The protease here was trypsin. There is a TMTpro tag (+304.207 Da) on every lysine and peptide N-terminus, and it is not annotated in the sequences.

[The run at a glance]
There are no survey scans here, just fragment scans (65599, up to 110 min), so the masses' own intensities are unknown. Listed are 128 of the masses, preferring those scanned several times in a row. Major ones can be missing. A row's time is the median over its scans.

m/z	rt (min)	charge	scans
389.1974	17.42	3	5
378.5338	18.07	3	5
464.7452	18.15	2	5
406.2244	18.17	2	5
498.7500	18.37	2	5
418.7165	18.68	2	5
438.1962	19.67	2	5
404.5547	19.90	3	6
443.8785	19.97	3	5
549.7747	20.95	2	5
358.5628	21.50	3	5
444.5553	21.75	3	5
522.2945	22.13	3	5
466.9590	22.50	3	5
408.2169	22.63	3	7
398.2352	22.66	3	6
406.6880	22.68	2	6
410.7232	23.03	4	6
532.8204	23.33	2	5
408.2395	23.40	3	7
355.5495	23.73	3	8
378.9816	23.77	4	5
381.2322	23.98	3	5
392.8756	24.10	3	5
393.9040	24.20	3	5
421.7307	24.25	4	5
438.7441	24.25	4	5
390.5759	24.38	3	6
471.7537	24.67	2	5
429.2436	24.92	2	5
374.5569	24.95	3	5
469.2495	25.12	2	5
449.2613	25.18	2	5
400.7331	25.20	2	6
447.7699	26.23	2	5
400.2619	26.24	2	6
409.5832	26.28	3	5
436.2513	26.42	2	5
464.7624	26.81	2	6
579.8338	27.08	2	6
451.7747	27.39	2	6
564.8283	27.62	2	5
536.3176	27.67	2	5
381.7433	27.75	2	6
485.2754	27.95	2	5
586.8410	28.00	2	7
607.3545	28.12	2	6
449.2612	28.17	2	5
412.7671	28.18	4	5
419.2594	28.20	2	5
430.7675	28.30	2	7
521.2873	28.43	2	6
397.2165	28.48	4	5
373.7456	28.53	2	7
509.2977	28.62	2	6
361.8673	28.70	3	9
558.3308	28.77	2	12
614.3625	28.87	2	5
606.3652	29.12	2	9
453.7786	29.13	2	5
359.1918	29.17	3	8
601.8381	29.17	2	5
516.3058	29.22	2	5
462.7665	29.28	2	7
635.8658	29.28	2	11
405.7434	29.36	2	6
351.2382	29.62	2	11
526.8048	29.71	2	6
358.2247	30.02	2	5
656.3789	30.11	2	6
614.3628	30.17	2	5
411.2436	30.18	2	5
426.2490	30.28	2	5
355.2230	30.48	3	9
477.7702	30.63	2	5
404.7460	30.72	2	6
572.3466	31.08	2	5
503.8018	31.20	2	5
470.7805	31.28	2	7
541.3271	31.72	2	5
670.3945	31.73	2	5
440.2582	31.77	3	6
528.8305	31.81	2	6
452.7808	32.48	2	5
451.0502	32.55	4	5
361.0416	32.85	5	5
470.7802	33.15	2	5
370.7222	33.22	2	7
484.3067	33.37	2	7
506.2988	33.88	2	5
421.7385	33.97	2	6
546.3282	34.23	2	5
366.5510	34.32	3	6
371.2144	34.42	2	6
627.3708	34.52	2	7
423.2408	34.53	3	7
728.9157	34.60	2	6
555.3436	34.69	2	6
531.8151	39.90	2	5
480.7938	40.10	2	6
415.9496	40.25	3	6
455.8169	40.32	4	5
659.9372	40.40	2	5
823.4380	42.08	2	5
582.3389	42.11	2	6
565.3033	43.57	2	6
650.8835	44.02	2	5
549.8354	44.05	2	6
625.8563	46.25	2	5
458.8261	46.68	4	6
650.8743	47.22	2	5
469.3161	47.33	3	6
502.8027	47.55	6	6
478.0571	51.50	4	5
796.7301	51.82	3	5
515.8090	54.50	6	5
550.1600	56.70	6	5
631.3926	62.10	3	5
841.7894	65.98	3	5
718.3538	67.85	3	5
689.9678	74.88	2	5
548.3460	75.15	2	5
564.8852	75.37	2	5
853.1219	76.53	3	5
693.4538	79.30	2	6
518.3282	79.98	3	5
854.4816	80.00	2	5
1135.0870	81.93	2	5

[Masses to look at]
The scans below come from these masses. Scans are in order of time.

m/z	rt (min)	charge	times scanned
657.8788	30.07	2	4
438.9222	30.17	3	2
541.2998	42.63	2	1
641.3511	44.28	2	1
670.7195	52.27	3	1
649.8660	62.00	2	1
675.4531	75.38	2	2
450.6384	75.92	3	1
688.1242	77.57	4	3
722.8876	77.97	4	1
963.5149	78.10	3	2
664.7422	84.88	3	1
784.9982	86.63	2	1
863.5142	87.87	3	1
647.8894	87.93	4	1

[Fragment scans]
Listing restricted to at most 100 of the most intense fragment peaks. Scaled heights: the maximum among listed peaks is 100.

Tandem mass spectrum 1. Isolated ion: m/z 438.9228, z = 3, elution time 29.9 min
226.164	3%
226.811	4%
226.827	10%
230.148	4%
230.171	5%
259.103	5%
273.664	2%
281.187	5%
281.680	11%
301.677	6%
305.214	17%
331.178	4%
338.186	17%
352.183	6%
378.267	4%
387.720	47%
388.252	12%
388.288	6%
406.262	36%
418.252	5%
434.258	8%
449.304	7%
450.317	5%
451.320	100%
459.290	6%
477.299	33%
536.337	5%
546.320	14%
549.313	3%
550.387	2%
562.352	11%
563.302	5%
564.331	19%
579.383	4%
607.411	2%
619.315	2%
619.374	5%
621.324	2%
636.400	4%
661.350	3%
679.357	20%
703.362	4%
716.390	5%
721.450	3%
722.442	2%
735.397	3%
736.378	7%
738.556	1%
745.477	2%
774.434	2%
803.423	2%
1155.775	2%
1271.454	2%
Peak labels: y1^2 (226.164), y2-17^2 (281.680), intact tag (305.214), a1 (378.267), b1 (406.262), a2 (449.304), y1 (451.320), b2-18 (459.290), b2 (477.299), a3 (536.337), b3-18 (546.320), y2-17 (562.352), b3 (564.331), y2 (579.383), y3-17 (619.374), y3 (636.400), b4-18 (661.350), b4 (679.357), b5 (736.378)
Proposed peptide: TASDGQK
Confidence: 0.99
Also possible: none close

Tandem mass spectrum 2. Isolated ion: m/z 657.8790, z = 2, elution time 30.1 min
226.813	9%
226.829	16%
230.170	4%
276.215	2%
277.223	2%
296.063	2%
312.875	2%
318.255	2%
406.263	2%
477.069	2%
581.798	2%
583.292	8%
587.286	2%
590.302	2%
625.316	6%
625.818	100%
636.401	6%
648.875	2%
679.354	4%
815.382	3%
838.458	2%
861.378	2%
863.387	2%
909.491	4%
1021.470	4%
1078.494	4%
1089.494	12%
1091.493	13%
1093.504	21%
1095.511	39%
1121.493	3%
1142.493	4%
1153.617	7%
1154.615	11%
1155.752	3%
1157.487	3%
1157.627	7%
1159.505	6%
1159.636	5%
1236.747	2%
Same neutral mass as scan 1, at another charge and at about the same time. Recurring here: that scan's b1, b4 and y3.
Peak labels: b1 (406.263), y3 (636.401), p-18^2 (648.875), b4 (679.354), y5 (838.458), y6 (909.491)
Proposed peptide: TASDGQK
Confidence: 0.90
Also possible: none close

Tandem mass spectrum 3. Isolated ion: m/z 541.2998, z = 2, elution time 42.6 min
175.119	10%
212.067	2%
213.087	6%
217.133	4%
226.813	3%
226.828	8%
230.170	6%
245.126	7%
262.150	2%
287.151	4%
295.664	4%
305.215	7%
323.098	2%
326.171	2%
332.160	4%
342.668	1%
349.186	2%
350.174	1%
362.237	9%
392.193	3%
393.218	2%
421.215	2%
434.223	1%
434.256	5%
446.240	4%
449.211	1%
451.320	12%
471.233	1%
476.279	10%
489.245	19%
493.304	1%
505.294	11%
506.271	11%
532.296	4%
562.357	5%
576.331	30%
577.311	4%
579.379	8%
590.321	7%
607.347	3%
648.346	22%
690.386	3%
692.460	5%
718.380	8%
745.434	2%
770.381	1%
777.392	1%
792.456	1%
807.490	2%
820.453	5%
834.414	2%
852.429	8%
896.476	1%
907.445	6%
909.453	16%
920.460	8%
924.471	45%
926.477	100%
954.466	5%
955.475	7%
Peak labels: y1 (175.119), y2-17 (245.126), y2 (262.150), intact tag (305.215), PFS internal (332.160), y3-17 (392.193), b1 (434.256), y4-17 (489.245), b2 (505.294), y4 (506.271), p-18^2 (532.296), b3 (576.331), y5 (577.311), y6 (648.346), a5 (792.456), b5 (820.453)
Proposed peptide: EAAPFSR
Confidence: 0.98
Also possible: none close
Probable second peptide in the scan: GNNQPDIQK [z=3] - y1 (451.320), b2 (476.279), y2 (579.379), b3 (590.321), y3 (692.460), b4 (718.380), y4 (807.490)

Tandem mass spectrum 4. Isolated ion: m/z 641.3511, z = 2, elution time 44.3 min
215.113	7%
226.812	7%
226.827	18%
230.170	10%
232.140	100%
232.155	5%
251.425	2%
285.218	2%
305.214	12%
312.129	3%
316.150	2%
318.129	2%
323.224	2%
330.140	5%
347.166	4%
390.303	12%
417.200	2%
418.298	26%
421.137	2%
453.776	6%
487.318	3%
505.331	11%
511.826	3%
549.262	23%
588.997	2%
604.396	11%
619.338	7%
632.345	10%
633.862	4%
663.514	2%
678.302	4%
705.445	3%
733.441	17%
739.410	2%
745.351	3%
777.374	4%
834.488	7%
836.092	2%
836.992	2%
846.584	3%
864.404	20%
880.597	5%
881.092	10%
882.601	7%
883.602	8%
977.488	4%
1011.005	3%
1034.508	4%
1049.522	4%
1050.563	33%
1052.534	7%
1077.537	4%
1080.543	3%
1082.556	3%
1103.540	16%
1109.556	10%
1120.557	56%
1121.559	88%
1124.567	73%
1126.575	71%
Peak labels: y2-17 (215.113), y2 (232.140), intact tag (305.214), SVE internal (316.150), TTD internal (318.129), y3-17 (330.140), y3 (347.166), a1 (390.303), SVET internal (417.200), b1 (418.298), b2-18 (487.318), b2 (505.331), y5 (549.262), b3 (604.396), p-18^2 (632.345), y6 (678.302), a4 (705.445), b4 (733.441), y7 (777.374), b5 (834.488), y8 (864.404), b7 (1050.563)
Proposed peptide: ISVETTDGR
Confidence: 0.99
Also possible: none close

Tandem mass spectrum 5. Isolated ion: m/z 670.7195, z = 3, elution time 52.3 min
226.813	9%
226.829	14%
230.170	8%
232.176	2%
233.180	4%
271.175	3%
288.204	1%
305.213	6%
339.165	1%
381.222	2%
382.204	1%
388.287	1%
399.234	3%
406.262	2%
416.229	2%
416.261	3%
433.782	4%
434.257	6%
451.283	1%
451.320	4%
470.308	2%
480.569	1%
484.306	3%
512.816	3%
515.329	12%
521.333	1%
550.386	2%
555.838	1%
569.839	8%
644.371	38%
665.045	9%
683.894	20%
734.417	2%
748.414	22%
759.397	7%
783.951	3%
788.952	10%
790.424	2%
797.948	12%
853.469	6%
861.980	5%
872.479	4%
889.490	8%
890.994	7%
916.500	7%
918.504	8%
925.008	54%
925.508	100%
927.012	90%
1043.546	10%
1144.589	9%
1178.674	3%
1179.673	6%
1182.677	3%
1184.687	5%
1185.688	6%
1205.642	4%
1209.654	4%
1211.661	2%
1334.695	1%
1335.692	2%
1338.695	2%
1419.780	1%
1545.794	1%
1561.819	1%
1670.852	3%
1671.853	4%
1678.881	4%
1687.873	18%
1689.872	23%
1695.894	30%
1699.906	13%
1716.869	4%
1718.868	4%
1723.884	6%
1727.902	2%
Peak labels: y2-17 (271.175), y2 (288.204), intact tag (305.213), y10^3 (382.204), y3-17 (399.234), a1 (406.262), y3 (416.261), b2^2 (433.782), b1 (434.257), b3^2 (484.306), b4^2 (512.816), y4 (515.329), b5^2 (569.839), y5 (644.371), p-17^3 (665.045), b7^2 (683.894), b8^2 (748.414), y6 (759.397), y11^2 (788.952), b9^2 (797.948), b10-17^2 (853.469), b10^2 (861.980), y7 (872.479), y9 (1043.546), y10 (1144.589)
Proposed peptide: EKTGNLDEVQIR
Confidence: 0.99
Also possible: none close

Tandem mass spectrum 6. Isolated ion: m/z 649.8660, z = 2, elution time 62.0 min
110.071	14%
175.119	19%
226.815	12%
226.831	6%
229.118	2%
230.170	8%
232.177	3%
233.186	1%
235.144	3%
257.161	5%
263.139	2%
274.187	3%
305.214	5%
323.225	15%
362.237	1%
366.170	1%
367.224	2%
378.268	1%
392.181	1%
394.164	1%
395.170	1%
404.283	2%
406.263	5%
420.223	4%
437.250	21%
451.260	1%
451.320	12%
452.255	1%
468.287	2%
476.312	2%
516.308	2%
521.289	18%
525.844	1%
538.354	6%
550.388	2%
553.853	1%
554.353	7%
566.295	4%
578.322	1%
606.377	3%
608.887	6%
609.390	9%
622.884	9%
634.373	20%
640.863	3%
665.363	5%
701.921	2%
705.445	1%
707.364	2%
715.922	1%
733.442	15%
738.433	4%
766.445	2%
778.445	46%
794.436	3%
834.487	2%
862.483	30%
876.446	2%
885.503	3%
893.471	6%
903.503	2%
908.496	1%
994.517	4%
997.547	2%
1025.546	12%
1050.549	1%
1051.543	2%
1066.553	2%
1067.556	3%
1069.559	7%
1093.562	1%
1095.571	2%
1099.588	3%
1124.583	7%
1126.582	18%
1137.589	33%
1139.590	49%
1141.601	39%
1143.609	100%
Peak labels: y1 (175.119), y2-17 (257.161), y2 (274.187), intact tag (305.214), a1 (378.268), VEY internal (392.181), b1 (406.263), y3-17 (420.223), y3 (437.250), b2 (521.289), y4 (566.295), a3 (606.377), b3 (634.373), p-18^2 (640.863), y5 (665.363), a4 (705.445), b4 (733.442), y6 (778.445), a5 (834.487), b5 (862.483), y7-17 (876.446), y7 (893.471), a6 (997.547), b6 (1025.546)
Proposed peptide: TDIVEYVR
Confidence: 0.99
Also possible: none close

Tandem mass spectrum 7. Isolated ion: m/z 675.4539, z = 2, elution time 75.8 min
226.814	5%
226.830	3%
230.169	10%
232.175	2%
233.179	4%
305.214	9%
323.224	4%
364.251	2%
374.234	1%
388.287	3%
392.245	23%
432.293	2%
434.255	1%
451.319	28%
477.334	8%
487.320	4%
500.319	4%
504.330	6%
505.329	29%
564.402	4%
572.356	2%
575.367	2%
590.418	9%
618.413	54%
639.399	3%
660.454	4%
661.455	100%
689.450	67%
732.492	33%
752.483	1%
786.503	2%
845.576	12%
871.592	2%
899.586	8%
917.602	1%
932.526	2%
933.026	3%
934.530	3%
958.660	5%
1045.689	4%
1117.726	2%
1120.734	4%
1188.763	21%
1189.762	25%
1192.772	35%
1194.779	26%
Peak labels: intact tag (305.214), a1 (364.251), b1 (392.245), y1 (451.319), a2 (477.334), b2-18 (487.320), b2 (505.329), y2 (564.402), a3 (590.418), b3 (618.413), y3 (661.455), b4 (689.450), y4 (732.492), b5 (786.503), y5 (845.576), a6 (871.592), b6 (899.586), y6 (958.660)
Proposed peptide: SLLAPLK
Confidence: 0.99
Also possible: none close

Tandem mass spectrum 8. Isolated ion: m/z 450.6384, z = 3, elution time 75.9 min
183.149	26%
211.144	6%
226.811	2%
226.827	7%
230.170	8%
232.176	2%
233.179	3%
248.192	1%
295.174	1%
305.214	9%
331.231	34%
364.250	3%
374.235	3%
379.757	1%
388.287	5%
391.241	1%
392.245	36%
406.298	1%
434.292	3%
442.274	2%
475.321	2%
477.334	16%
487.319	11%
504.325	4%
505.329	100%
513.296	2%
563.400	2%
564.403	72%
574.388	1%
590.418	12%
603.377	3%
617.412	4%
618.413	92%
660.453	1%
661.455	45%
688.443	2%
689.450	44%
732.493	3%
The same neutral mass as scan 7, at another charge and at about the same time. The peaks in common include scan 7's b1, b2, b3, b4, y2, y3 and y4.
Peak labels: PL-28 internal (183.149), PL internal (211.144), intact tag (305.214), y3^2 (331.231), a1 (364.250), b1 (392.245), y1-17 (434.292), a2 (477.334), b2-18 (487.319), b2 (505.329), y2 (564.403), a3 (590.418), b3 (618.413), y3 (661.455), b4 (689.450), y4 (732.493)
Proposed peptide: SLLAPLK
Confidence: 0.90
Also possible: none close

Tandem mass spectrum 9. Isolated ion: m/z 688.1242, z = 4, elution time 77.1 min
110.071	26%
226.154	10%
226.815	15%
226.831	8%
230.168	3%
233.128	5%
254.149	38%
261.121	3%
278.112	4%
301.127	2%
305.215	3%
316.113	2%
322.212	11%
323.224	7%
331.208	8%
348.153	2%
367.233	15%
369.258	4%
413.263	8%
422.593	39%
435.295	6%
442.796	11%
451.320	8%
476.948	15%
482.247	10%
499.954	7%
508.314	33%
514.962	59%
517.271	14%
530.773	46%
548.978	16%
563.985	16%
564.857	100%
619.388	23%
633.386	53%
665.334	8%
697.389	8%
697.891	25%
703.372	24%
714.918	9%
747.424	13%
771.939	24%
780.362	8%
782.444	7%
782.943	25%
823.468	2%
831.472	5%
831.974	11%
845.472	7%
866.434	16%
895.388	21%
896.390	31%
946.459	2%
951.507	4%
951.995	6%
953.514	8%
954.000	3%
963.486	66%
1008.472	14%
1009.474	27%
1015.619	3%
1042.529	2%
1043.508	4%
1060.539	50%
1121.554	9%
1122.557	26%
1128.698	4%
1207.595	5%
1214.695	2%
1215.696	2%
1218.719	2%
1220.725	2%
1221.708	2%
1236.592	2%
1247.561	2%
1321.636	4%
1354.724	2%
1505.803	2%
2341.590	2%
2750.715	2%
Peak labels: immonium H (110.071), PY-28 internal (233.128), PY internal (261.121), YN internal (278.112), HY internal (301.127), intact tag (305.215), y3 (331.208), PYS internal (348.153), b1^2 (369.258), b5^3 (422.593), b2^2 (442.796), b6^3 (476.948), y9^2 (482.247), b3^2 (508.314), b7^3 (514.962), y5 (517.271), y10^2 (530.773), b8^3 (563.985), b4^2 (564.857), b5^2 (633.386), y7 (703.372), b6^2 (714.918), b7^2 (771.939), b8^2 (845.472), y8 (866.434), y9-17 (946.459), y9 (963.486), b3 (1015.619), y10-18 (1042.529), y10-17 (1043.508), y10 (1060.539), b4 (1128.698)
Proposed peptide: KFMLHYNFPPYSVGEVGR
Confidence: 0.99
Also possible: none close

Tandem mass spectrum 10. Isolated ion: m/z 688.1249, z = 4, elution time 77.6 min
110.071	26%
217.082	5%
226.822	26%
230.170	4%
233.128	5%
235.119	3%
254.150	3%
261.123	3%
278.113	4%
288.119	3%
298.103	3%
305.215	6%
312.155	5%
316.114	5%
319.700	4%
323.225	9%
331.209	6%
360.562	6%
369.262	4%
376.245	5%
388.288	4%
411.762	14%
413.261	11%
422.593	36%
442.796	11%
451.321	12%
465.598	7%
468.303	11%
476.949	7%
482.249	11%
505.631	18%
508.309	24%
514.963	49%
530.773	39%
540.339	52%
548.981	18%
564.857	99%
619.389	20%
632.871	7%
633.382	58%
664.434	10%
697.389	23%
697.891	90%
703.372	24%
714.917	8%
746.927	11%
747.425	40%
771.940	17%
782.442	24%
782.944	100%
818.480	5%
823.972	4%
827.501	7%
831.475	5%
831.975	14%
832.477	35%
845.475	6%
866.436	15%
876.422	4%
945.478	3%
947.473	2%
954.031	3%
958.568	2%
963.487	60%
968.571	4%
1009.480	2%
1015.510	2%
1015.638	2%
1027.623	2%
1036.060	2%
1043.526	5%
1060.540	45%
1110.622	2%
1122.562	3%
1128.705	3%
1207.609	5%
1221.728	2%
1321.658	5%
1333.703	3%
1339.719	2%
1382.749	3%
Same precursor as scan 9 and at about the same time. The peaks in common include that scan's b8^2, y3, y7, y8, y9, y9^2, y10 and y10^2.
Peak labels: immonium H (110.071), PY-28 internal (233.128), PY internal (261.123), YN internal (278.113), intact tag (305.215), y3 (331.209), b1^2 (369.262), b5^3 (422.593), b2^2 (442.796), b6^3 (476.949), y9^2 (482.249), b7^3 (514.963), y10^2 (530.773), b4^2 (564.857), b5^2 (633.382), y7 (703.372), b6^2 (714.917), b7^2 (771.940), b8^2 (845.475), y8 (866.436), y9-18 (945.478), y9 (963.487), y10 (1060.540), b4 (1128.705), y11 (1207.609), y12 (1321.658)
Proposed peptide: KFMLHYNFPPYSVGEVGR
Confidence: 0.99
Also possible: none close

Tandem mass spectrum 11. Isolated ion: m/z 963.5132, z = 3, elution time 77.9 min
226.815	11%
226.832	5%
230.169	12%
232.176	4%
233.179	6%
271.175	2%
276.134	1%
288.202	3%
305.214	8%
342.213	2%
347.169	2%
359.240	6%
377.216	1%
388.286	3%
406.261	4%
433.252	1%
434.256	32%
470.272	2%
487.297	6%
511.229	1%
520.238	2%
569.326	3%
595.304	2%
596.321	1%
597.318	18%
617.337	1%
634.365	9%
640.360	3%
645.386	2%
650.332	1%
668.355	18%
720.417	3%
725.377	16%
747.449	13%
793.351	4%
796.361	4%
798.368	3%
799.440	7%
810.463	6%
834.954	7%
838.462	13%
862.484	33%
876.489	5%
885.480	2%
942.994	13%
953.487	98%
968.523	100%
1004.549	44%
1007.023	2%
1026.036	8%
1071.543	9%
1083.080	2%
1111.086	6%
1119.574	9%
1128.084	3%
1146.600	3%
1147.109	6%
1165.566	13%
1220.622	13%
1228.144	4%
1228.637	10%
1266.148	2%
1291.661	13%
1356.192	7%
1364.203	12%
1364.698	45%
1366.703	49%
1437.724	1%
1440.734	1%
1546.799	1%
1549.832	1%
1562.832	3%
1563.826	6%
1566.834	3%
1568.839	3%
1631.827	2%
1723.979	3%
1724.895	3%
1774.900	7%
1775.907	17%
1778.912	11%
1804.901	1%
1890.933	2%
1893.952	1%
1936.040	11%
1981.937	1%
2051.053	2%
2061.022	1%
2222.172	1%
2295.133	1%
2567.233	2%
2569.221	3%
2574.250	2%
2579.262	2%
Peak labels: y2-17 (271.175), FQ internal (276.134), y2 (288.202), intact tag (305.214), y3-17 (342.213), FQA internal (347.169), y3 (359.240), a1 (406.261), b1 (434.256), y4-17 (470.272), y4 (487.297), a2 (569.326), b2 (597.318), y5-17 (617.337), y5 (634.365), a3 (640.360), PDK internal (645.386), b3 (668.355), DKAT internal (720.417), b4 (725.377), y6 (747.449), b9^2 (799.440), a5 (810.463), b10^2 (834.954), b5 (838.462), y12^2 (862.484), y7 (876.489), b11^2 (885.480), b12^2 (942.994), b6 (953.487), y14^2 (968.523), y8 (1004.549), b13^2 (1007.023), y15^2 (1026.036), b14^2 (1071.543), y17^2 (1111.086), y9 (1119.574), b15^2 (1128.084), y18^2 (1146.600), y18^2 13C (1147.109), b8 (1165.566), y10 (1220.622), y19^2 (1228.144), y19^2 13C (1228.637), y11 (1291.661), y14 (1936.040), y15 (2051.053)
Proposed peptide: EYAGIDPDKATDQEIFQAIR
Confidence: 0.99
Also possible: none close

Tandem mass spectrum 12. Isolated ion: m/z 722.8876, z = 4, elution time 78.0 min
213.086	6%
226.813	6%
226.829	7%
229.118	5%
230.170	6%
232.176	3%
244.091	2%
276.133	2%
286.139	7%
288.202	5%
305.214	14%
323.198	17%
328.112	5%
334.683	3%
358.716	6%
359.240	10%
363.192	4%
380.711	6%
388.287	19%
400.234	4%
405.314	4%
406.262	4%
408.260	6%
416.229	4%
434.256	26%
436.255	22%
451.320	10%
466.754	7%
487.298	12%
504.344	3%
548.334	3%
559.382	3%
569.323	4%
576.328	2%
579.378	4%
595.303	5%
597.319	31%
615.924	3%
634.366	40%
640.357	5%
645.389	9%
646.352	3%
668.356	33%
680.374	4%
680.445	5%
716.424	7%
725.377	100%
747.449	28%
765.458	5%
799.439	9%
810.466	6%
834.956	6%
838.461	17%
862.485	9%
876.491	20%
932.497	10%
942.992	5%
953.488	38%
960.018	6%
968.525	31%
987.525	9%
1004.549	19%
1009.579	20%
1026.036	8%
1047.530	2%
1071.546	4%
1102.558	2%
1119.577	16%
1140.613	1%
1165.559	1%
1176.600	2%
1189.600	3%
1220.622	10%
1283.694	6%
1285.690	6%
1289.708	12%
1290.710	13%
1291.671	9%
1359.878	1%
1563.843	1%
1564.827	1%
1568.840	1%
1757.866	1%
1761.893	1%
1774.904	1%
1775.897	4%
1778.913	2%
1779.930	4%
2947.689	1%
Same neutral mass as scan 11, in a different charge state and at about the same time. Shared peaks include scan 11's y7, y8, y9, y10, y11, y12^2, y14^2 and y15^2.
Peak labels: DP internal (213.086), ID internal (229.118), DQ internal (244.091), FQ internal (276.133), GID internal (286.139), y2 (288.202), intact tag (305.214), DPD internal (328.112), y3 (359.240), a1 (406.262), b1 (434.256), y4 (487.298), KA internal (504.344), DK internal (548.334), a2 (569.323), b2 (597.319), y5 (634.366), a3 (640.357), PDK internal (645.389), b3 (668.356), PDKA internal (716.424), b4 (725.377), y6 (747.449), b9^2 (799.439), a5 (810.466), b10^2 (834.956), b5 (838.461), y12^2 (862.485), y7 (876.491), PDKATD internal (932.497), b12^2 (942.992), b6 (953.488), y14-17^2 (960.018), y14^2 (968.525), y8-17 (987.525), y8 (1004.549), y15^2 (1026.036), b14^2 (1071.546), y9-17 (1102.558), y9 (1119.577), b8 (1165.559), y10 (1220.622), y11 (1291.671)
Proposed peptide: EYAGIDPDKATDQEIFQAIR
Confidence: 0.99
Also possible: none close

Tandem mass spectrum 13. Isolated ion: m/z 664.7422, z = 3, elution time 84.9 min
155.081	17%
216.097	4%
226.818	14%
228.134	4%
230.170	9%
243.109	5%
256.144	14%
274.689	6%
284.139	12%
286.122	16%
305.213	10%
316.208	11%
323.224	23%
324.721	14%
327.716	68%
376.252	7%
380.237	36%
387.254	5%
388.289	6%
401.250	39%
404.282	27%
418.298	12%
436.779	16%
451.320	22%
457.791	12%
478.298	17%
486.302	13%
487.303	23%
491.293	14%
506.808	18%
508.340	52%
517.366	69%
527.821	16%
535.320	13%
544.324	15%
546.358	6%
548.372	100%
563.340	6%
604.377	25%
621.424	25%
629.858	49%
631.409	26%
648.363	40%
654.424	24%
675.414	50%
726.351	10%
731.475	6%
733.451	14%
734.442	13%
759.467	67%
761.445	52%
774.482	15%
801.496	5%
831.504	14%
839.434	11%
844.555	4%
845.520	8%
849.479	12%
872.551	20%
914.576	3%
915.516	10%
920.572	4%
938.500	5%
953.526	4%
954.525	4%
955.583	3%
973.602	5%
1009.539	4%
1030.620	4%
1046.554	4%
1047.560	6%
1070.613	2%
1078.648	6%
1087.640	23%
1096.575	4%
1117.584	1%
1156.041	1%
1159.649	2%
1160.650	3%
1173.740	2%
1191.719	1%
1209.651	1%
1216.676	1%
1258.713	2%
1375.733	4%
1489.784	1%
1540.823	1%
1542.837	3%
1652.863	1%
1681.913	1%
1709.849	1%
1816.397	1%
Peak labels: intact tag (305.213), b3^2 (327.716), b4^2 (401.250), b1 (418.298), y1 (451.320), b5^2 (457.791), b6^2 (486.302), y2 (508.340), b2 (517.366), b7-18^2 (527.821), b8-18^2 (563.340), y3 (621.424), b9^2 (629.858), b3 (654.424), b4 (801.496), b5 (914.576), y6 (920.572), y8 (1078.648), y9 (1191.719), b9 (1258.713)
Proposed peptide: LVHFLGTADLIGK
Confidence: 0.99
Also possible: none close

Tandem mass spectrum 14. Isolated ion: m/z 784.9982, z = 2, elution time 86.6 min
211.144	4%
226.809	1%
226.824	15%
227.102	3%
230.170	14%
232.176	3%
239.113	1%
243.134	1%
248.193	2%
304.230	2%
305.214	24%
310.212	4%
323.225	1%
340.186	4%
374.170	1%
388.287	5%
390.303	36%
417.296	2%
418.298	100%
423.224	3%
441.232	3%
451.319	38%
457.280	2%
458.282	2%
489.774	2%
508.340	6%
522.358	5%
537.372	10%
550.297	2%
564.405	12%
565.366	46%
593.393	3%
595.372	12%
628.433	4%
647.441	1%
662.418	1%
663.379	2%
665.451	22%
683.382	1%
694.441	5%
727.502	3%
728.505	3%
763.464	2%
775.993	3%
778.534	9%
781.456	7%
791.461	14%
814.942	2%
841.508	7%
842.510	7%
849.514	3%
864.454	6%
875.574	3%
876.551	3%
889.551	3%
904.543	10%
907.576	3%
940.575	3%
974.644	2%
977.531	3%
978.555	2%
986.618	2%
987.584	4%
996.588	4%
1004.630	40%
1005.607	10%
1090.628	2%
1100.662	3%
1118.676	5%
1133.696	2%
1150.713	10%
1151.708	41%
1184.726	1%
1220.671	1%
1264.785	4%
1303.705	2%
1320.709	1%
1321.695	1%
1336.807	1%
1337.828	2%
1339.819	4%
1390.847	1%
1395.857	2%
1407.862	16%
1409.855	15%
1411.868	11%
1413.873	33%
Peak labels: PE internal (227.102), EI internal (243.134), intact tag (305.214), PEI internal (340.186), FPE internal (374.170), a1 (390.303), b1 (418.298), PEIT internal (441.232), y1 (451.319), a2 (537.372), y2 (564.405), b2 (565.366), y3-18 (647.441), b3 (662.418), y3 (665.451), a4 (763.464), p-18^2 (775.993), y4 (778.534), b4 (791.461), a5 (876.551), b5 (904.543), y5 (907.576), y6-18 (986.618), b6-18 (987.584), y6 (1004.630), b7-18 (1100.662), b7 (1118.676), y7-18 (1133.696), y7 (1151.708)
Proposed peptide: LFPEITIK
Confidence: 0.99
Also possible: none close

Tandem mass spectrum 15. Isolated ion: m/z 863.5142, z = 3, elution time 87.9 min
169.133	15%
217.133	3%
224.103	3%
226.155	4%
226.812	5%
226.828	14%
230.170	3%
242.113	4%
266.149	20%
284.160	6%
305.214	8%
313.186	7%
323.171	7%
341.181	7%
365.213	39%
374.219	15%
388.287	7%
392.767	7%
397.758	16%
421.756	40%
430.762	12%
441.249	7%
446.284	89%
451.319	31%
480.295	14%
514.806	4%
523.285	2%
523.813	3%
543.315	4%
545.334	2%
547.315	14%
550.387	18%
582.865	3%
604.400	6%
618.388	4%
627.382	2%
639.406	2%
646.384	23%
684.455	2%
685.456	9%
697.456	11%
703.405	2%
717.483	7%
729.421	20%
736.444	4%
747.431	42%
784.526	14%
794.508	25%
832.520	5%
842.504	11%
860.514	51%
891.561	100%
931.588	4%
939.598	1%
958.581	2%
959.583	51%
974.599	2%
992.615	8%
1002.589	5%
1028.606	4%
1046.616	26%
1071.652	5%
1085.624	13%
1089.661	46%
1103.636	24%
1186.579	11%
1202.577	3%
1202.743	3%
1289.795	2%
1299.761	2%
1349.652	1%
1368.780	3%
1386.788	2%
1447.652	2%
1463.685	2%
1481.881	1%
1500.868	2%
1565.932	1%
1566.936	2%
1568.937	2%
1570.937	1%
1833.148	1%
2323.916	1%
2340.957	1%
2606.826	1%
Peak labels: SGP-18 internal (224.103), SGP internal (242.113), PVS-18 internal (266.149), PVS internal (284.160), intact tag (305.214), VSGP internal (341.181), y4^2 (397.758), PPFV internal (441.249), y5^2 (446.284), y1 (451.319), y7^2 (545.334), b3 (547.315), y2 (550.387), a4 (618.388), b4 (646.384), y3 (697.456), b5-18 (729.421), b5 (747.431), y4 (794.508), a6 (832.520), b6-18 (842.504), b6 (860.514), y5 (891.561), a7 (931.588), b7 (959.583), y6-18 (974.599), y6 (992.615), b8-18 (1028.606), b8 (1046.616), y7-18 (1071.652), b9-18 (1085.624), y7 (1089.661), b9 (1103.636), y8 (1202.743), b11 (1299.761), b12-18 (1368.780), b12 (1386.788)
Proposed peptide: GANVTLVSGPVSLPTPPFVK
Confidence: 0.99
Also possible: none close

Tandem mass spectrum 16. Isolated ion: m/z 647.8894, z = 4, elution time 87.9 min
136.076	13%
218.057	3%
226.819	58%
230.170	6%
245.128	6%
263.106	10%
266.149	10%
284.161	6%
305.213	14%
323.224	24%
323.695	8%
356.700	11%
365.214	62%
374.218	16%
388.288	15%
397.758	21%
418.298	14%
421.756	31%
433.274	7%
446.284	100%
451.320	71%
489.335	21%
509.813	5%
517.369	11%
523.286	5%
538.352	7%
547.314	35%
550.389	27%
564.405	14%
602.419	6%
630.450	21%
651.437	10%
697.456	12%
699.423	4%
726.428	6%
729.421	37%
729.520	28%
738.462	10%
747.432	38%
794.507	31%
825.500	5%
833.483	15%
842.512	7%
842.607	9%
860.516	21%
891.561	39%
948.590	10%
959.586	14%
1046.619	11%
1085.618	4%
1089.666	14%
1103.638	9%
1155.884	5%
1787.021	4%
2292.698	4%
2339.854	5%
Same neutral mass as scan 15, in a different charge state and at about the same time. The peaks in common include that scan's y1, y2, y3, y4, y4^2, y5, y5^2 and y7.
Peak labels: PF internal (245.128), PVS-18 internal (266.149), PVS internal (284.161), intact tag (305.213), y4^2 (397.758), b2 (433.274), y5^2 (446.284), y1 (451.320), b3 (547.314), y2 (550.389), y3 (697.456), b5-18 (729.421), b5 (747.432), y4 (794.507), b6-18 (842.512), b6 (860.516), y5 (891.561), b7 (959.586), b8 (1046.619), b9-18 (1085.618), y7 (1089.666), b9 (1103.638)
Proposed peptide: GANVTLVSGPVSLPTPPFVK
Confidence: 0.99
Also possible: none close

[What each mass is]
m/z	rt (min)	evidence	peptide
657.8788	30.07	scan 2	TASDGQK
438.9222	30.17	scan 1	TASDGQK
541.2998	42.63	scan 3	EAAPFSR
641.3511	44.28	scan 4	ISVETTDGR
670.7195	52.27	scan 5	EKTGNLDEVQIR
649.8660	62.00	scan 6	TDIVEYVR
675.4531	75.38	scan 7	SLLAPLK
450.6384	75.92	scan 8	SLLAPLK
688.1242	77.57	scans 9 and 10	KFMLHYNFPPYSVGEVGR
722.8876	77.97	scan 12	EYAGIDPDKATDQEIFQAIR
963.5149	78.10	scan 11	EYAGIDPDKATDQEIFQAIR
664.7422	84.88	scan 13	LVHFLGTADLIGK
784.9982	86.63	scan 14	LFPEITIK
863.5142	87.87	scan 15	GANVTLVSGPVSLPTPPFVK
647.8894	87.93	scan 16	GANVTLVSGPVSLPTPPFVK